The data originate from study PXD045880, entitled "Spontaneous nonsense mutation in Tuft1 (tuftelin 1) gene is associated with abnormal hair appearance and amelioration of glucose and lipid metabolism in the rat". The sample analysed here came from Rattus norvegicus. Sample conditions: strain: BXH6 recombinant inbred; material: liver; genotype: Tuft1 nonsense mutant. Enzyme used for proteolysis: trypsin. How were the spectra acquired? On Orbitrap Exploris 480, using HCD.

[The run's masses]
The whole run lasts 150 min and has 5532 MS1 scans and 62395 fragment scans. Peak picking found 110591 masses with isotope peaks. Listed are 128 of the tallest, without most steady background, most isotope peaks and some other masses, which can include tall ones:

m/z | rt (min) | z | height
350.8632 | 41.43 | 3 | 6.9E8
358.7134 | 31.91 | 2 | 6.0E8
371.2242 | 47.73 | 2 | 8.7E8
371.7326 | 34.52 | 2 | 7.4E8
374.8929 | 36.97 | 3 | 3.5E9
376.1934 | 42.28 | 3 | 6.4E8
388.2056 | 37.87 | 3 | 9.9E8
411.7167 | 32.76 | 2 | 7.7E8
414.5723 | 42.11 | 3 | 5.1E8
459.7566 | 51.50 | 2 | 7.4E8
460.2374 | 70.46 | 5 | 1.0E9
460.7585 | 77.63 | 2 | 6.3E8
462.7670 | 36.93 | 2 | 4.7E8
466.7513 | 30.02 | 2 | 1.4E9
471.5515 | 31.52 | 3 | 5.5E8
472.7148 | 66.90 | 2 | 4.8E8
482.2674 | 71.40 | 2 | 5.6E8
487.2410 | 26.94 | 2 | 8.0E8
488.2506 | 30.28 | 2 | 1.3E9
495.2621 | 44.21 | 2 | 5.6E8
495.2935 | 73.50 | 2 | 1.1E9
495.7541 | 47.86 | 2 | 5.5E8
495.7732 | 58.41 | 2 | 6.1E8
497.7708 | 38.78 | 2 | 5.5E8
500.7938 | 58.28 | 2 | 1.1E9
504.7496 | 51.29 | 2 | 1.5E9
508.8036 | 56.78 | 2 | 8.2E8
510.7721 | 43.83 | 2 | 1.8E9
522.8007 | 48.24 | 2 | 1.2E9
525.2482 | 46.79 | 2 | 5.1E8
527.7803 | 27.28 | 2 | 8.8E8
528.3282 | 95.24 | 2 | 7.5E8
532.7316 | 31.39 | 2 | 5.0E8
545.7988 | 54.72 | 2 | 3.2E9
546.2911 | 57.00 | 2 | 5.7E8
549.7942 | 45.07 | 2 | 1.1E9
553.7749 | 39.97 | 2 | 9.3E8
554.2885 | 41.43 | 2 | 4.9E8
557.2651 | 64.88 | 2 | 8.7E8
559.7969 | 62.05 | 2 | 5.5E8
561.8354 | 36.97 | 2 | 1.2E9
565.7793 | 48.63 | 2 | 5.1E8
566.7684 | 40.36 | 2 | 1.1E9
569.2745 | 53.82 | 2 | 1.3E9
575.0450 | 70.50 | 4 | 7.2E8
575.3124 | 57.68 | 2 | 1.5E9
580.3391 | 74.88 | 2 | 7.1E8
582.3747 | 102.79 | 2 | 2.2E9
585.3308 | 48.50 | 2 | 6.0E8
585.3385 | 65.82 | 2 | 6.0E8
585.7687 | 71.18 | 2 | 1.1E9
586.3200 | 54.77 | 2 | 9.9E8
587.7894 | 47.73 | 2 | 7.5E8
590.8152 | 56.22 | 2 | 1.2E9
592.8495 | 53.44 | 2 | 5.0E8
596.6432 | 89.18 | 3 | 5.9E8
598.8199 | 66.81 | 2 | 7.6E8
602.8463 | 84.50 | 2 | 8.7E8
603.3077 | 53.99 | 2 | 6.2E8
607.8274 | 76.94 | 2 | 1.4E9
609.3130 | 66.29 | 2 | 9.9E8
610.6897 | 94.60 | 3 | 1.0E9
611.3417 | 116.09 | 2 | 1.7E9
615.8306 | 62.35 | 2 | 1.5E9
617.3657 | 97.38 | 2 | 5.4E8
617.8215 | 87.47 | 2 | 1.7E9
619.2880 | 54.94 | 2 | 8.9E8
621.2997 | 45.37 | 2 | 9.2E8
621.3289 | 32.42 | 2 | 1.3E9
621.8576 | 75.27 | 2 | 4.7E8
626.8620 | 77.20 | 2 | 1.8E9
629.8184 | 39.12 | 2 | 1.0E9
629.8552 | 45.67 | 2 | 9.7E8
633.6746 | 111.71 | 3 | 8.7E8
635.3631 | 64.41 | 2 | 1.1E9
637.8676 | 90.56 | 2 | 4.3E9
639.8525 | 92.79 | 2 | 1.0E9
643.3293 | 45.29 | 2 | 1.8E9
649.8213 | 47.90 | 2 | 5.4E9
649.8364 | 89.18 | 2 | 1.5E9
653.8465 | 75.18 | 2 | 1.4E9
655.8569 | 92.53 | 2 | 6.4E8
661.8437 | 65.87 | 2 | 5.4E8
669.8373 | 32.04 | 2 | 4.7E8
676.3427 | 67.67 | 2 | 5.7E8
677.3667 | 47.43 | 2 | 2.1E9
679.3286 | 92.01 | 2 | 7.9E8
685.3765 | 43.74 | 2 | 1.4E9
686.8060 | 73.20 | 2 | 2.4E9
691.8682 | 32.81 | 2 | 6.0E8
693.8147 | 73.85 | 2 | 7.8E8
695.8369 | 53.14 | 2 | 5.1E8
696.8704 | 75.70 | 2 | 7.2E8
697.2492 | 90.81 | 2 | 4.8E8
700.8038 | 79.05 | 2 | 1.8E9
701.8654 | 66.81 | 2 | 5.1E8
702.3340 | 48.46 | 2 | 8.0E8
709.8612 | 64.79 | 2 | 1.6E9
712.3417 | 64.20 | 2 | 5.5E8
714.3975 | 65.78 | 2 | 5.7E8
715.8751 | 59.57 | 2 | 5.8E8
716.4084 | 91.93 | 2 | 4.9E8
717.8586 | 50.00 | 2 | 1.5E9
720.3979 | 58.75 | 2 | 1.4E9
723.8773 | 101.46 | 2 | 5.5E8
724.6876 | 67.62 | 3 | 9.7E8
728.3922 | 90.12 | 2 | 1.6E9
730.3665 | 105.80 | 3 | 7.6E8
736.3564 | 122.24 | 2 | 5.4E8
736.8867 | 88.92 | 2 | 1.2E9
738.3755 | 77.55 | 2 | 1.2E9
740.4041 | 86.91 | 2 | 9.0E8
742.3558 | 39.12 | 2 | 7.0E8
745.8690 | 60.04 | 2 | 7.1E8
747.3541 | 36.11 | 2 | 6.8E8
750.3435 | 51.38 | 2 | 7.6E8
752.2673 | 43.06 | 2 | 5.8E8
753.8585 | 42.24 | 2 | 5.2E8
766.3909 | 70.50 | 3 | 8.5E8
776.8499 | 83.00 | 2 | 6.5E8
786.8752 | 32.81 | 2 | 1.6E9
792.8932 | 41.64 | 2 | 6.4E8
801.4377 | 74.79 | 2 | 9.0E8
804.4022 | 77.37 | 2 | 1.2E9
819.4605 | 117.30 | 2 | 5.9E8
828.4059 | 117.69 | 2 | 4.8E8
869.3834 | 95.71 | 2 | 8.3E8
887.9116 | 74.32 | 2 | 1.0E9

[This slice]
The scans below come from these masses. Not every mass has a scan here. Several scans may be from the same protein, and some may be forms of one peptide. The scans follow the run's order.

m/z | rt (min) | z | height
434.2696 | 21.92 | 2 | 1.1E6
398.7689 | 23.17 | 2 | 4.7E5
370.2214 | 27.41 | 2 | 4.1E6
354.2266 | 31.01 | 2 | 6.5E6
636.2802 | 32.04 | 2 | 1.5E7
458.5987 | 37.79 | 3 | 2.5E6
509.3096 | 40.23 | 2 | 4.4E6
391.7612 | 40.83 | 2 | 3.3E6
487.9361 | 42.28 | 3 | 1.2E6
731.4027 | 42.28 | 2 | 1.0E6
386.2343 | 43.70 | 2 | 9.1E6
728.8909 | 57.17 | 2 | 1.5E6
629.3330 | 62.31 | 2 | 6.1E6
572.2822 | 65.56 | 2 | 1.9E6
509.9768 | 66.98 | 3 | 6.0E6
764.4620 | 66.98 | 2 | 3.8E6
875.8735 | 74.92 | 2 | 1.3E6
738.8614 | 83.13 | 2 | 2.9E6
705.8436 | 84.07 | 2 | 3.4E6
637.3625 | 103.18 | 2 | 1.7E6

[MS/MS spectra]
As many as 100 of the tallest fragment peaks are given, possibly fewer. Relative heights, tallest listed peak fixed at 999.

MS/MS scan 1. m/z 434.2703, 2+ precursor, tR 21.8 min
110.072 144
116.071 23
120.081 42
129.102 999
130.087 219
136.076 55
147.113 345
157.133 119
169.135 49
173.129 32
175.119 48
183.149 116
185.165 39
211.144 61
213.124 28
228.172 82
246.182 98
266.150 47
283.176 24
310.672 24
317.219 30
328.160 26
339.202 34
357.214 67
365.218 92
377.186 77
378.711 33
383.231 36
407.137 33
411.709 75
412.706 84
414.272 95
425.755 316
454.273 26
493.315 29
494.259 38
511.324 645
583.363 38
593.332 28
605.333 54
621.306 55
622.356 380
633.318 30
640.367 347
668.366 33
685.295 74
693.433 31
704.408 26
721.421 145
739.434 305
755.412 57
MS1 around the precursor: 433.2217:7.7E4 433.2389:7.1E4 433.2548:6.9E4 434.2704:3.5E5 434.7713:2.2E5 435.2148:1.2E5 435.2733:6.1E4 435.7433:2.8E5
Leading candidate: KVEPPAVK, probability 0.99
Ion assignments:
ion	m/z
y1	147.113
y2	246.182
y3	317.219
y4	414.272
y5	511.324
y6	640.367
y7	739.434
b2	228.172
b3	357.214
b6	622.356
b7	721.421
y1-H2O	129.102
y1-NH3	130.087
b2-NH3	211.144
b3-H2O	339.202
b6-NH3	605.333
a7	693.433
prec-NH3^2	425.755
int(PPA)	266.150
int(PPAV)	365.218

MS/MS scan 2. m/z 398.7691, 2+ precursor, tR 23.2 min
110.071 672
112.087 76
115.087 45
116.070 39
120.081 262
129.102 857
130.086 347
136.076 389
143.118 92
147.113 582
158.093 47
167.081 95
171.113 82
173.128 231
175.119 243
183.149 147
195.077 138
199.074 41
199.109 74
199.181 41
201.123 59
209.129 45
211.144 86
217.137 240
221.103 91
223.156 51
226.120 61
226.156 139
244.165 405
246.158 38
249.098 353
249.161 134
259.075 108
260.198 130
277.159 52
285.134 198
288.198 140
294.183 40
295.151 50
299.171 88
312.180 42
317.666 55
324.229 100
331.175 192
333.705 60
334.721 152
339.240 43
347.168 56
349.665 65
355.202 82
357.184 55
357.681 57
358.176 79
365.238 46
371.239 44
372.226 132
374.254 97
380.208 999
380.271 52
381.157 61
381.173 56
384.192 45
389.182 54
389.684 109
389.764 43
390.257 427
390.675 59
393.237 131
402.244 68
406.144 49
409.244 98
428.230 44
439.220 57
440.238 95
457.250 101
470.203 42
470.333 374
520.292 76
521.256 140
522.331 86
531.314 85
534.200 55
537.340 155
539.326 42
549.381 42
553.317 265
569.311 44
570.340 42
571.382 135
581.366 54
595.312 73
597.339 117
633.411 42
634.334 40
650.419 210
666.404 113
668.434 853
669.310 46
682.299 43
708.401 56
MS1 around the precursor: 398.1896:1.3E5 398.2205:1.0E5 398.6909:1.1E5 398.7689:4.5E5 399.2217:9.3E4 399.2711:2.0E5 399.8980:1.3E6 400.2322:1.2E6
Leading candidate: KPTPLLK, probability 0.95
Ion assignments:
ion	m/z
y1	147.113
y2	260.198
y4	470.333
y5	571.382
y6	668.434
y6^2	334.721
b2	226.156
b5	537.340
b6	650.419
y1-H2O	129.102
y1-NH3	130.086
b2-NH3	209.129
prec-H2O^2	389.764
prec-NH3^2	390.257
int(PLL)	324.229
int(PTPL)	409.244
int(PTPLL)	522.331

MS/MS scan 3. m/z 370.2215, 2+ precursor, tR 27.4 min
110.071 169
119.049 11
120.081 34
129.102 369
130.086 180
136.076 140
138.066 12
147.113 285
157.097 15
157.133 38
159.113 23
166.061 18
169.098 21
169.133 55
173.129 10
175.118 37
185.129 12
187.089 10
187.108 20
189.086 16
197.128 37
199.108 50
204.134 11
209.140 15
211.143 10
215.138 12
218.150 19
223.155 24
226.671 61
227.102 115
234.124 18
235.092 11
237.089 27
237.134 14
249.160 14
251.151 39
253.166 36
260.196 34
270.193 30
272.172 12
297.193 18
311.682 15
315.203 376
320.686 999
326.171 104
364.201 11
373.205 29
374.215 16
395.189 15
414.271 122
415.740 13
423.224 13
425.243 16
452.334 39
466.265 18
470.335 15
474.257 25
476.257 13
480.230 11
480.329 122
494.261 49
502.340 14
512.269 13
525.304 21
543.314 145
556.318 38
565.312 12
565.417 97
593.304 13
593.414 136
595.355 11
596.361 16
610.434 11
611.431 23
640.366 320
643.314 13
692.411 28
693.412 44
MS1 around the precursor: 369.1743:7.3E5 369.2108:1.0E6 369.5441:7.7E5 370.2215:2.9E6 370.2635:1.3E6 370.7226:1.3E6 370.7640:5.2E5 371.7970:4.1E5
Leading candidate: VPEVPAK, probability 0.99
Ion assignments:
ion	m/z
y1	147.113
y2	218.150
y3	315.203
y4	414.271
y5	543.314
y6	640.366
y6^2	320.686
b2	197.128
b3	326.171
b4	425.243
y1-H2O	129.102
y1-NH3	130.086
y3-H2O	297.193
y5-H2O	525.304
y6-H2O^2	311.682
a2	169.133
int(PA)	169.098
int(PE-CO)	199.108
int(PE)	227.102
int(PEVP)	423.224
int(PEVPA)	494.261

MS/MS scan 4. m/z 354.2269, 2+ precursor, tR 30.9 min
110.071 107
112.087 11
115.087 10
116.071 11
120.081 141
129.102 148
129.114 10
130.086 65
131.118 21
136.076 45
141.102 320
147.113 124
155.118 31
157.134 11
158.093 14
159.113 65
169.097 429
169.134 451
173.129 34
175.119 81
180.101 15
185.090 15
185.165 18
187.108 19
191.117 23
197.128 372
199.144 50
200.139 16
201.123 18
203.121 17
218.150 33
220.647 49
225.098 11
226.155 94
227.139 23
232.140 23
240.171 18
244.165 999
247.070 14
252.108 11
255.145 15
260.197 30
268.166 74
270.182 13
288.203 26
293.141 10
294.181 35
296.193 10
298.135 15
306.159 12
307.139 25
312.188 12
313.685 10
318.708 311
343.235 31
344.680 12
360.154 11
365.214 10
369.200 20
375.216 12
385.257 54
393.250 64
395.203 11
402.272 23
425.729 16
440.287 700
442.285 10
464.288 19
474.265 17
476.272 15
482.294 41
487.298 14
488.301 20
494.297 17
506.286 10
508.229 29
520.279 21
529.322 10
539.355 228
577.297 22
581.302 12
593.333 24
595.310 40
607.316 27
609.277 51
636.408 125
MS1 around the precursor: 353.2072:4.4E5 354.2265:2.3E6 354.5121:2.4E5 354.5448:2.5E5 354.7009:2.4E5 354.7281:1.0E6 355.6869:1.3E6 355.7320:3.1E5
Leading candidate: APVPVPK, probability 0.99
Ion assignments:
ion	m/z
y1	147.113
y2	244.165
y3	343.235
y4	440.287
y4^2	220.647
y5	539.355
y5^2	270.182
y6	636.408
y6^2	318.708
b2	169.097
b3	268.166
b5	464.288
y1-H2O	129.102
y1-NH3	130.086
y2-H2O	226.155
y2-NH3	227.139
a2	141.102
a3	240.171
int(PV-CO)	169.134
int(PV)	197.128
int(PVP)	294.181
int(PVPV)	393.250

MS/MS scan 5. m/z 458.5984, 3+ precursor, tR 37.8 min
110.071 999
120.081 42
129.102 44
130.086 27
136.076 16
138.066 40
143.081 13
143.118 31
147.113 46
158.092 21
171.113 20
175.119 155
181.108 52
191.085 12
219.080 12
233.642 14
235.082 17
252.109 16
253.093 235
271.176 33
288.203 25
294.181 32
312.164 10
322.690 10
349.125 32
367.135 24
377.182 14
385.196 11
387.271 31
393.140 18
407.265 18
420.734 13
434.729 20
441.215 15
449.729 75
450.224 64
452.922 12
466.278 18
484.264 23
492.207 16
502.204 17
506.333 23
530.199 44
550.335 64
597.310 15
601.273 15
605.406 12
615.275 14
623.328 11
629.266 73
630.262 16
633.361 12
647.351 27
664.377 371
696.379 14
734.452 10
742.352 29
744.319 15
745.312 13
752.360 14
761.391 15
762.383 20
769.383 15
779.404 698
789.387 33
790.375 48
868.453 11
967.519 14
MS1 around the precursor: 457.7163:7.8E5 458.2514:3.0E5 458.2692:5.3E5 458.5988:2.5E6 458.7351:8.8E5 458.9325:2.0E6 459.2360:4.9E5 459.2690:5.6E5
Leading candidate: KREPEEVVIFK, probability 0.90
Ion assignments:
ion	m/z
y1	147.113
y2	294.181
y3	407.265
y4	506.333
y5	605.406
b6	769.383
b6^2	385.196
b7	868.453
b7^2	434.729
b8	967.519
b8^2	484.264
y1-H2O	129.102
y1-NH3	130.086
b5-NH3^2	312.164
b6-NH3	752.360
prec-NH3^3	452.922
imm F	120.081

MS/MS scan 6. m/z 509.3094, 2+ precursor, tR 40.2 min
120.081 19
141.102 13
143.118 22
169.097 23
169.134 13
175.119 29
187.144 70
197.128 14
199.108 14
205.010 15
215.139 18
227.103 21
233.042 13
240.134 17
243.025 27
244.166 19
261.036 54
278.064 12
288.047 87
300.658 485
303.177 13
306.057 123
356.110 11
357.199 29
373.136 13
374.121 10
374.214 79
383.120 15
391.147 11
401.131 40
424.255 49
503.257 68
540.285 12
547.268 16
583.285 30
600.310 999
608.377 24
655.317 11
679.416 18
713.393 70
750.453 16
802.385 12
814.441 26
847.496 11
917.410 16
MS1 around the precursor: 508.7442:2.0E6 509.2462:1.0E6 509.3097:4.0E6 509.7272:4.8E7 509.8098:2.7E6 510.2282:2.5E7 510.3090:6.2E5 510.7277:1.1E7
Leading candidate: AVPAAPAPVPK, probability 0.90
Ion assignments:
ion	m/z
y2	244.166
y6	608.377
y7	679.416
y8	750.453
y9	847.496
y9^2	424.255
a2	143.118
Another precursor seems to contribute: VDFDDIHR (2+), giving y1 175.119, y4 540.285, y5 655.317, y6 802.385, y7 917.410

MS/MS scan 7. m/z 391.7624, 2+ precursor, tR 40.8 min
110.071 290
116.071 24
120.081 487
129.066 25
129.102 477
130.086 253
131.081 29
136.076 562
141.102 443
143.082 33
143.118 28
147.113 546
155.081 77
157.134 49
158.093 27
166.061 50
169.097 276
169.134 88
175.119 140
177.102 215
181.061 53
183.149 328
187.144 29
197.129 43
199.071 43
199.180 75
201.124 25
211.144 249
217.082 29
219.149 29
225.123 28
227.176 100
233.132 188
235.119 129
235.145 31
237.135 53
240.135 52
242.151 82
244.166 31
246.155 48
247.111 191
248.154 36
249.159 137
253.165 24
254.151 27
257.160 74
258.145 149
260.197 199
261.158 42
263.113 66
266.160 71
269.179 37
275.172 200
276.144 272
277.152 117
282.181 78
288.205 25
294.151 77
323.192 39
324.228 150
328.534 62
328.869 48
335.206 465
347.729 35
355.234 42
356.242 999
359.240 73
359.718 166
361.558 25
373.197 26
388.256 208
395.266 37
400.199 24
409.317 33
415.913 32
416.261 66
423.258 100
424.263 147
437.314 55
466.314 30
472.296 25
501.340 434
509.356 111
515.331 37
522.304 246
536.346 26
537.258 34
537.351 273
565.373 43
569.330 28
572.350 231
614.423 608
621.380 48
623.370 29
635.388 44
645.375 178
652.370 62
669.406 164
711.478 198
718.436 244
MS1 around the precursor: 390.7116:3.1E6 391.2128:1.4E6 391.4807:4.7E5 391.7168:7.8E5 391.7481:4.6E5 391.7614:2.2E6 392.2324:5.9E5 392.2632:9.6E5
Leading candidate: APLLIQK, probability 0.98
Ion assignments:
ion	m/z
y1	147.113
y2	275.172
y3	388.256
y4	501.340
y5	614.423
y6	711.478
y6^2	356.242
b2	169.097
b3	282.181
b4	395.266
y1-H2O	129.102
y1-NH3	130.086
y2-H2O	257.160
y2-NH3	258.145
y6-NH3^2	347.729
a2	141.102
int(PLL)	324.228
int(LIQ)	355.234
int(PLLI)	437.314
int(PLLIQ)	565.373

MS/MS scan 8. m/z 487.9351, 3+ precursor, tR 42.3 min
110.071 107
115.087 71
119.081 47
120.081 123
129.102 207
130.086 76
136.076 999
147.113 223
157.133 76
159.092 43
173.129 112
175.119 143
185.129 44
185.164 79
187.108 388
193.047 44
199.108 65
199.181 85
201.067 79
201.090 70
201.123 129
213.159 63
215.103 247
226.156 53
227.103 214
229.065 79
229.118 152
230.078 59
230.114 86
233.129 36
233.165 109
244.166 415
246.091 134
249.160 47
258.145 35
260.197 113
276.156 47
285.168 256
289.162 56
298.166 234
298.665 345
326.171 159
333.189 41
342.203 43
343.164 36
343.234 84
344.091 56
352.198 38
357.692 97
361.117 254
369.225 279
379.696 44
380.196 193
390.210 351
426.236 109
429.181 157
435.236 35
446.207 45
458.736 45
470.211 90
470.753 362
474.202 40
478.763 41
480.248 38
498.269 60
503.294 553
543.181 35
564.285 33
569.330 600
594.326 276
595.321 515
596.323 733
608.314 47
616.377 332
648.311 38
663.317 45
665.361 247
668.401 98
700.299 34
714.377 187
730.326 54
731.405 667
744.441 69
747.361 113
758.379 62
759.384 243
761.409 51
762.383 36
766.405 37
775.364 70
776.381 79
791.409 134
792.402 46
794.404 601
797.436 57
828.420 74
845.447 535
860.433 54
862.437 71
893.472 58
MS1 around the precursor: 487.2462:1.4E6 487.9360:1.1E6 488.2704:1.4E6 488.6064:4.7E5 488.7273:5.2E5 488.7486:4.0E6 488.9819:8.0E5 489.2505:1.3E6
Leading candidate: KPEAPAAEVPEVPK, probability 0.99
Ion assignments:
ion	m/z
y1	147.113
y2	244.166
y3	343.234
y5	569.330
y5^2	285.168
y6	668.401
y7	797.436
b2	226.156
b4	426.236
b6	594.326
b7	665.361
b7^2	333.189
b8	794.404
b9	893.472
y1-H2O	129.102
y1-NH3	130.086
a8	766.405
prec^2	731.405
int(EVP)	326.171

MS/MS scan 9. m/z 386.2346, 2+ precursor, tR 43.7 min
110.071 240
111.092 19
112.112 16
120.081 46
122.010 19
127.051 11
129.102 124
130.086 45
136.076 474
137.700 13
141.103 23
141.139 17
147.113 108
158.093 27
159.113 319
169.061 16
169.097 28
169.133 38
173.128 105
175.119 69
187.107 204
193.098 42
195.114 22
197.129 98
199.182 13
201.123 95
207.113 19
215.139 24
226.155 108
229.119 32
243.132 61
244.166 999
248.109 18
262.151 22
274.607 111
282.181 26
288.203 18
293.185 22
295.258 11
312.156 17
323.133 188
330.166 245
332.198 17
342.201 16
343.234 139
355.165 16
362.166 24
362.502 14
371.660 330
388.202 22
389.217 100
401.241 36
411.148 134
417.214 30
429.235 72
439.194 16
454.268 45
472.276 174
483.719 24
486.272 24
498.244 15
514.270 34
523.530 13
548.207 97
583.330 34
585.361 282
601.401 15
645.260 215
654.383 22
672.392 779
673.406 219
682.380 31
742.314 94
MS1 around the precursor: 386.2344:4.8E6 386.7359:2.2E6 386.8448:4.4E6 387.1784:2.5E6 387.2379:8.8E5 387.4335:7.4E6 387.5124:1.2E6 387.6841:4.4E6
Leading candidate: VSIEVPK, probability 0.99
Ion assignments:
ion	m/z
y1	147.113
y2	244.166
y3	343.234
y4	472.276
y5	585.361
y5^2	293.185
y6	672.392
b2	187.107
b4	429.235
y1-H2O	129.102
y1-NH3	130.086
y2-H2O	226.155
y4-H2O	454.268
y6-H2O	654.383
b2-H2O	169.097
b3-H2O	282.181
a2	159.113
a4	401.241
int(VP-CO)	169.133
int(SI-CO)	173.128
int(VP)	197.129
int(SI)	201.123
int(IE-CO)	215.139
int(EV)	229.119
int(IE)	243.132
int(SIE-H2O)	312.156
int(SIE)	330.166
int(IEV)	342.201

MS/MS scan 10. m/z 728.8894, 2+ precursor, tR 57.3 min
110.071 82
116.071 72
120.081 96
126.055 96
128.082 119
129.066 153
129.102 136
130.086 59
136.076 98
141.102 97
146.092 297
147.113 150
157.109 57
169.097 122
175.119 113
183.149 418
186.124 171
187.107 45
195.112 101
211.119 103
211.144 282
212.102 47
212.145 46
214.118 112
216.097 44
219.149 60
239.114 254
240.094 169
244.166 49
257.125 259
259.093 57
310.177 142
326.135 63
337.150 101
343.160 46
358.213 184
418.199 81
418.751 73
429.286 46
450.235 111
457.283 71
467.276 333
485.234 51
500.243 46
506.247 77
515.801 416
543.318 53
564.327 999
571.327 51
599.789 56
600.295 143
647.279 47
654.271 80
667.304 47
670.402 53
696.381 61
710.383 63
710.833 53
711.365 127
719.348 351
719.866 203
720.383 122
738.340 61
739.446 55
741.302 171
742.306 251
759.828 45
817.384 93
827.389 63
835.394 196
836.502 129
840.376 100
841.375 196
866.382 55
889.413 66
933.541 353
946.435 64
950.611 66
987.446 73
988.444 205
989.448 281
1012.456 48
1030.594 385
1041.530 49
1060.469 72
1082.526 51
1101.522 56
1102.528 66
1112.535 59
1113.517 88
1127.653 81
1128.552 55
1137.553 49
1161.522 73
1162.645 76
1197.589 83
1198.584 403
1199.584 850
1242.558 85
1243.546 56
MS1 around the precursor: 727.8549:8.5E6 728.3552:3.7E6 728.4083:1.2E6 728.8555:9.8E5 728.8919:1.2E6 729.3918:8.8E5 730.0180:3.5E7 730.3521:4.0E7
Leading candidate: EEAPPPPPVPEVAK, probability 0.99
Ion assignments:
ion	m/z
y1	147.113
y5	543.318
y7	739.446
y8	836.502
y8^2	418.751
y9	933.541
y9^2	467.276
y10	1030.594
y10^2	515.801
y11	1127.653
y11^2	564.327
b2	259.093
y1-H2O	129.102
y1-NH3	130.086
prec-NH3^2	720.383

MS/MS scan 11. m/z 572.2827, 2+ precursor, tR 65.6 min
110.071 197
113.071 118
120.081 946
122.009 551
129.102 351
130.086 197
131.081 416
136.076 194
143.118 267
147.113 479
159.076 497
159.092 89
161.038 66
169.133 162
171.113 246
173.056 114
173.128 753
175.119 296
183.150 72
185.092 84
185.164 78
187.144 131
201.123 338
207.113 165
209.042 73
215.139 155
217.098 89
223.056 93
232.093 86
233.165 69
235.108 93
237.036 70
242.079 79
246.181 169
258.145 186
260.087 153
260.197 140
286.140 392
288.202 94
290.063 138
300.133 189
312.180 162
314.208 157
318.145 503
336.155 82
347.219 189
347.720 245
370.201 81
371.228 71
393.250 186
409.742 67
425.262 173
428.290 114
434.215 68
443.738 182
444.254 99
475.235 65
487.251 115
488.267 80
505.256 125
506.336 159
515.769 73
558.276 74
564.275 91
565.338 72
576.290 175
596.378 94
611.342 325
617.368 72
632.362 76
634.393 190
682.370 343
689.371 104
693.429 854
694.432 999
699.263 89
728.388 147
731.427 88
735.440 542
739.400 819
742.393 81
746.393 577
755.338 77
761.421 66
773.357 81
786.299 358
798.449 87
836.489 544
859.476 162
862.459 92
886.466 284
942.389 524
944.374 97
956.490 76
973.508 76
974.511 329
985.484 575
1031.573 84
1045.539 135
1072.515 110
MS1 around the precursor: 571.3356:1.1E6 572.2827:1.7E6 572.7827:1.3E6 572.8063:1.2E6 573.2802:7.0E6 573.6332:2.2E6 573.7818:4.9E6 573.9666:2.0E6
Leading candidate: ASC[Methylthio]TTQLFVK, probability 0.99
Ion assignments:
ion	m/z
y1	147.113
y2	246.181
y3	393.250
y4	506.336
y5	634.393
y6	735.440
y7	836.489
y8	985.484
y9	1072.515
b2	159.076
y1-H2O	129.102
y1-NH3	130.086
y5-NH3	617.368
y7-H2O^2	409.742
b3-H2O	290.063
a2	131.081
imm F	120.081
Another precursor seems to contribute: DGSFGAWLHR (2+), giving b2 173.056, y1 175.119, b3 260.087, y2 312.180, y3 425.262, y4 611.342, y6 739.400, y7 886.466

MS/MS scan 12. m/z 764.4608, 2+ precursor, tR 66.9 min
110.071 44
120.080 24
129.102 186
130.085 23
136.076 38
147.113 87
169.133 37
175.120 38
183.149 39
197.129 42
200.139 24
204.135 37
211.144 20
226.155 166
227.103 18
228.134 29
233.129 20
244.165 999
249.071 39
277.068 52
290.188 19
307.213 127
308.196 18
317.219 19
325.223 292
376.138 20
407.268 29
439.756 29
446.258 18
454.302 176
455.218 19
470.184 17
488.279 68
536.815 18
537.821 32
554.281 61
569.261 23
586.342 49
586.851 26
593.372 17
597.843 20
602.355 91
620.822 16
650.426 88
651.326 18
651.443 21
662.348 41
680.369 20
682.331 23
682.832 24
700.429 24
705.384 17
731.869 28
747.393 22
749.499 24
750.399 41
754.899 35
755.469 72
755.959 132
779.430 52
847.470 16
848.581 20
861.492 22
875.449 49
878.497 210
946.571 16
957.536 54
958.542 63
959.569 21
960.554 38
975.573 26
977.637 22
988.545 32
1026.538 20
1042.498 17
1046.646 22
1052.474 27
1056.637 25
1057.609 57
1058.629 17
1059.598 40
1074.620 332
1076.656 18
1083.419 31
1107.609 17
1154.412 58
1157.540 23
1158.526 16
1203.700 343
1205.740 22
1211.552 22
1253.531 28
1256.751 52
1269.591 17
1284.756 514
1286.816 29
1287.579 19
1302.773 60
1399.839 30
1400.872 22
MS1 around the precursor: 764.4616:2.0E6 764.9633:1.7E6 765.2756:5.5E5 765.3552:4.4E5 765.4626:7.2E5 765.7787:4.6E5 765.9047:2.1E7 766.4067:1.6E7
Leading candidate: KPVPEEVVPVPIPK, probability 0.99
Ion assignments:
ion	m/z
y1	147.113
y2	244.165
y4	454.302
y6	650.426
y7	749.499
y11	1203.700
y11^2	602.355
y12	1302.773
y13	1399.839
b2	226.155
b3	325.223
b6	680.369
b7	779.430
b8	878.497
b8^2	439.756
b9^2	488.279
b10	1074.620
b10^2	537.821
b11^2	586.342
b12	1284.756
y1-H2O	129.102
y1-NH3	130.085
b3-H2O	307.213
b3-NH3	308.196
b6-H2O	662.348
b9-H2O	957.536
prec-NH3^2	755.959
int(PV-CO)	169.133
int(PI-CO)	183.149
int(PV)	197.129
int(PI)	211.144
int(PE)	227.103
int(PVPI)	407.268
int(PEEVV)	554.281
b9-H2O M+1	958.542

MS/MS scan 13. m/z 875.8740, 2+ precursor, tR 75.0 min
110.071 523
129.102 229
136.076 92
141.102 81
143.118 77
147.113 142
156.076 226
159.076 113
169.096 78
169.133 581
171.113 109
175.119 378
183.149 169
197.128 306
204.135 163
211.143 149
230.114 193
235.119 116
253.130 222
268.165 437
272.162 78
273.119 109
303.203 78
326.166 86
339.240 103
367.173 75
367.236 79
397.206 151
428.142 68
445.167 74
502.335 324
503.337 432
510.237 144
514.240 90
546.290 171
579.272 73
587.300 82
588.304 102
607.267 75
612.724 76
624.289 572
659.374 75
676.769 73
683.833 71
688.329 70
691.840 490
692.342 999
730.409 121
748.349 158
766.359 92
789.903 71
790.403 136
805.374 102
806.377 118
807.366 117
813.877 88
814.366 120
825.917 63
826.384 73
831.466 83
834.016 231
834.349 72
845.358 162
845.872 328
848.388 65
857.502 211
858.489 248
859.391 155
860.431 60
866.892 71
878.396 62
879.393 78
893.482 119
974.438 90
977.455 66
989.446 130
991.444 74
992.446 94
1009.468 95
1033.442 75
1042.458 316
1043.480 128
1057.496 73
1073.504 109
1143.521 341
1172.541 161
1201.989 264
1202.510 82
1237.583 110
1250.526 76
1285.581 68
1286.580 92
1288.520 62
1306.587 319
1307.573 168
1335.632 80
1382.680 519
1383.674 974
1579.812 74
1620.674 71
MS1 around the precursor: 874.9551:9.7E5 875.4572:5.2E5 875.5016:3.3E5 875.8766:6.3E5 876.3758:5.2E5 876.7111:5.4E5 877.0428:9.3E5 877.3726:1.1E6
Leading candidate: GDSGQYTC[Methylthio]YAINEVGK, probability 0.90
Ion assignments:
ion	m/z
y1	147.113
y2	204.135
y3	303.203
y5	546.290
y6	659.374
y7	730.409
y8	893.482
y10	1143.521
y11	1306.587
b5	445.167
y1-H2O	129.102
b5-NH3	428.142
imm Y	136.076

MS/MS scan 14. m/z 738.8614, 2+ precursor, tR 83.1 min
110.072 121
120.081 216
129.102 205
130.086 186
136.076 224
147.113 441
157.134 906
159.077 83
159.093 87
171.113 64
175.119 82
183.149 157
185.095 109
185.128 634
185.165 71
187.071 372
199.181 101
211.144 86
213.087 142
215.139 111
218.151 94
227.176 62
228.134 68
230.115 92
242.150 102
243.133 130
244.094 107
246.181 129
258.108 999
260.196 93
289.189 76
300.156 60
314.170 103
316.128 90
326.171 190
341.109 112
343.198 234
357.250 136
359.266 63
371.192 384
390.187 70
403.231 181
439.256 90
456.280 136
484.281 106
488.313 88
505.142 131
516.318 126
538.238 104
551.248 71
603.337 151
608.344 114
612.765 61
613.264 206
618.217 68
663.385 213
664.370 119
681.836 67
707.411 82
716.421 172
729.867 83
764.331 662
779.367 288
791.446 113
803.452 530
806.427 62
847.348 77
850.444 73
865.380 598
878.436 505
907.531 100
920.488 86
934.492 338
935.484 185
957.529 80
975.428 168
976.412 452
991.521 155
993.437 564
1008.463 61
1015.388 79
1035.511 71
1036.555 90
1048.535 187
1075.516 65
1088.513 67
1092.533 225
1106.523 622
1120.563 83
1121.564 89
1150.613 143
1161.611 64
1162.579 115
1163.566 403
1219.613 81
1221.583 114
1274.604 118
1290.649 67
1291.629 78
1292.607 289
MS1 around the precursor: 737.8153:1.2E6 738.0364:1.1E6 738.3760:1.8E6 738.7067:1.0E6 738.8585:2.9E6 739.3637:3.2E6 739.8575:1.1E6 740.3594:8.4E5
Leading candidate: GEALLQTPEC[Methylthio]EIK, probability 0.99
Ion assignments:
ion	m/z
y1	147.113
y2	260.196
y4	538.238
y6	764.331
y7	865.380
y8	993.437
y9	1106.523
y10	1219.613
y11	1290.649
b2	187.071
b3	258.108
b4	371.192
b5	484.281
y1-H2O	129.102
y1-NH3	130.086
y8-H2O	975.428
y8-NH3	976.412
y9-H2O	1088.513
a2	159.077
a3	230.115
a4	343.198
a5	456.280
int(PEC[Methylthio]E)	505.142
Another precursor seems to contribute: ALENNMSLDEIVK (2+), giving b2 185.128, y2 246.181, b3 314.170, y3 359.266, y5 603.337, y6 716.421, y7 803.452, y8 934.492, y9 1048.535, y10 1162.579

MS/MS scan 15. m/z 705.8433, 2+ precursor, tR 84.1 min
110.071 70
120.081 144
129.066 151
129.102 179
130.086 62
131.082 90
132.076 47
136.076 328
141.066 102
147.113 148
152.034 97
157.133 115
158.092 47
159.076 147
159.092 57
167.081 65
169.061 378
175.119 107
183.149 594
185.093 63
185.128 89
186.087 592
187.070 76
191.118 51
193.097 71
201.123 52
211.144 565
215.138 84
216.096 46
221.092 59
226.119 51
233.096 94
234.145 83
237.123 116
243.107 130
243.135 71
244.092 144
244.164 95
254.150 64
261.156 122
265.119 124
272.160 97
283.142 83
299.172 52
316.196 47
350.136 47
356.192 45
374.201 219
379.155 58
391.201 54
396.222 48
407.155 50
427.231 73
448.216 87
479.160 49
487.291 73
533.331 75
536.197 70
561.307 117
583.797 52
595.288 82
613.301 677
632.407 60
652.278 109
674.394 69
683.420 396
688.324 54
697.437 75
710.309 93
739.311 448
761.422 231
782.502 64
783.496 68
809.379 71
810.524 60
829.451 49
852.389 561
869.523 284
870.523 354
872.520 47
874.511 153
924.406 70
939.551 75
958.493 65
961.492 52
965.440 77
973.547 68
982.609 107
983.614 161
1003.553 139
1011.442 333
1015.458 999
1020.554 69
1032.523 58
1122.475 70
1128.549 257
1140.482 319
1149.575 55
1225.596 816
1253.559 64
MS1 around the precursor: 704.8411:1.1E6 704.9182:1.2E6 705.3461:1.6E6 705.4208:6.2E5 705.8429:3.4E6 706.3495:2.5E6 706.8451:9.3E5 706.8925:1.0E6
Leading candidate: GQPLYLSC[Methylthio]ELNK, probability 0.99
Ion assignments:
ion	m/z
y1	147.113
y2	261.156
y5	652.278
y6	739.311
y7	852.389
y8	1015.458
y9	1128.549
y10	1225.596
y10^2	613.301
b2	186.087
b3	283.142
b4	396.222
y1-H2O	129.102
y1-NH3	130.086
b2-NH3	169.061
a2	158.092
int(LSC[Methylthio]E)	479.160
int(PLYL)	487.291
imm Y	136.076
Another precursor seems to contribute: DAGYEISLGLM[Oxidation]PK (2+), giving b2 187.070, b3 244.092, y2 244.164, y3 391.201, b4 407.155, b5 536.197, y5 561.307, y6 674.394, y7 761.422, y8 874.511, y9 1003.553

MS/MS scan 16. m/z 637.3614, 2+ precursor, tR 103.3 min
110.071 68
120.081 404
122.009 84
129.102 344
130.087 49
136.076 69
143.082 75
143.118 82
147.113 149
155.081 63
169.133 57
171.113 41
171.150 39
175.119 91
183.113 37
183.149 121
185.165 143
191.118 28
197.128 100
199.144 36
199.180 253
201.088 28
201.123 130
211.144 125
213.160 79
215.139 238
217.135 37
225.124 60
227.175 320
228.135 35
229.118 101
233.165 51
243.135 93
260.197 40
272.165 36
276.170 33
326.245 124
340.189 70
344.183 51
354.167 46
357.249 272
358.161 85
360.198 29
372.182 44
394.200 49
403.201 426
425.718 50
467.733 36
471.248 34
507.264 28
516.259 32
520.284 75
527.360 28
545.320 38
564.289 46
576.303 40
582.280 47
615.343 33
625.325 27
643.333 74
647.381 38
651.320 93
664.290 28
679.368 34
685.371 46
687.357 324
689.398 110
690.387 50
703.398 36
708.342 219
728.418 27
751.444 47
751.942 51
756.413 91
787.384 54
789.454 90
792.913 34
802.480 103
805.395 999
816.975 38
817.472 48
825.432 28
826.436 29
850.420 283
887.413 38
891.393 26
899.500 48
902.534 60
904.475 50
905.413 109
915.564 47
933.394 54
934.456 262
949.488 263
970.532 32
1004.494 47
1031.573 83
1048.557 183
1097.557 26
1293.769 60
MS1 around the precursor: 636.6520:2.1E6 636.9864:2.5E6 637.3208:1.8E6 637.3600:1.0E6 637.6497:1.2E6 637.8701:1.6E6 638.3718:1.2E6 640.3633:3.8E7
Leading candidate: EIELDFAVPLK, probability 0.99
Ion assignments:
ion	m/z
y1	147.113
y2	260.197
y3	357.249
y5	527.360
y7	789.454
y8	902.534
y9	1031.573
b2	243.135
b3	372.182
y1-H2O	129.102
y1-NH3	130.087
b2-H2O	225.124
b3-H2O	354.167
b5-H2O	582.280
a2	215.139
a3	344.183
imm F	120.081

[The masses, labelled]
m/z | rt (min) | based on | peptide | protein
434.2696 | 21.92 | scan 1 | KVEPPAVK | Ttn
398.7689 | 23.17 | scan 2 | KPTPLLK | Ttn
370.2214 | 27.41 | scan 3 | VPEVPAK | Ttn
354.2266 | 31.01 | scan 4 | APVPVPK | Ttn
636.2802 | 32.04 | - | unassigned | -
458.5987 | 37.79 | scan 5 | KREPEEVVIFK | Ttn
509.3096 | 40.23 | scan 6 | AVPAAPAPVPK | Ttn
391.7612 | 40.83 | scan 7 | APLLIQK | Ttn
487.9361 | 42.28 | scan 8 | KPEAPAAEVPEVPK | Ttn
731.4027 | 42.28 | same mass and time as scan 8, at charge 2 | KPEAPAAEVPEVPK | Ttn
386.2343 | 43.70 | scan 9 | VSIEVPK | Ttn
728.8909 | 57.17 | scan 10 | EEAPPPPPVPEVAK | Ttn
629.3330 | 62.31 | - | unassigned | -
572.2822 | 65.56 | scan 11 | ASC[Methylthio]TTQLFVK | Ttn
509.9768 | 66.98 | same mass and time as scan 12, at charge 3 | KPVPEEVVPVPIPK | Ttn
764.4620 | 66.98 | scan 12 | KPVPEEVVPVPIPK | Ttn
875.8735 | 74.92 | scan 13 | GDSGQYTC[Methylthio]YAINEVGK | Ttn
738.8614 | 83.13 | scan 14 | GEALLQTPEC[Methylthio]EIK | Ttn
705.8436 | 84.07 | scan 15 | GQPLYLSC[Methylthio]ELNK | Ttn
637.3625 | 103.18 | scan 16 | EIELDFAVPLK | Ttn

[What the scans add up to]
- Scans 1, 2, 3, 4, 5, 6, 7, 8, 9, 10, 11, 12, 13, 14, 15 and 16: 16 peptides of Titin (Ttn, A0A8I5ZUN3). These scans cover residues 7367-7376, 7729-7744, 8513-8526, 8780-8801, 9178-9184, 9301-9307, 9353-9363, 9499-9505, 9555-9561, 9801-9811, 9843-9849, 10456-10469, 11552-11563, 11808-11818 and 12468-12480 of its 33800 residues.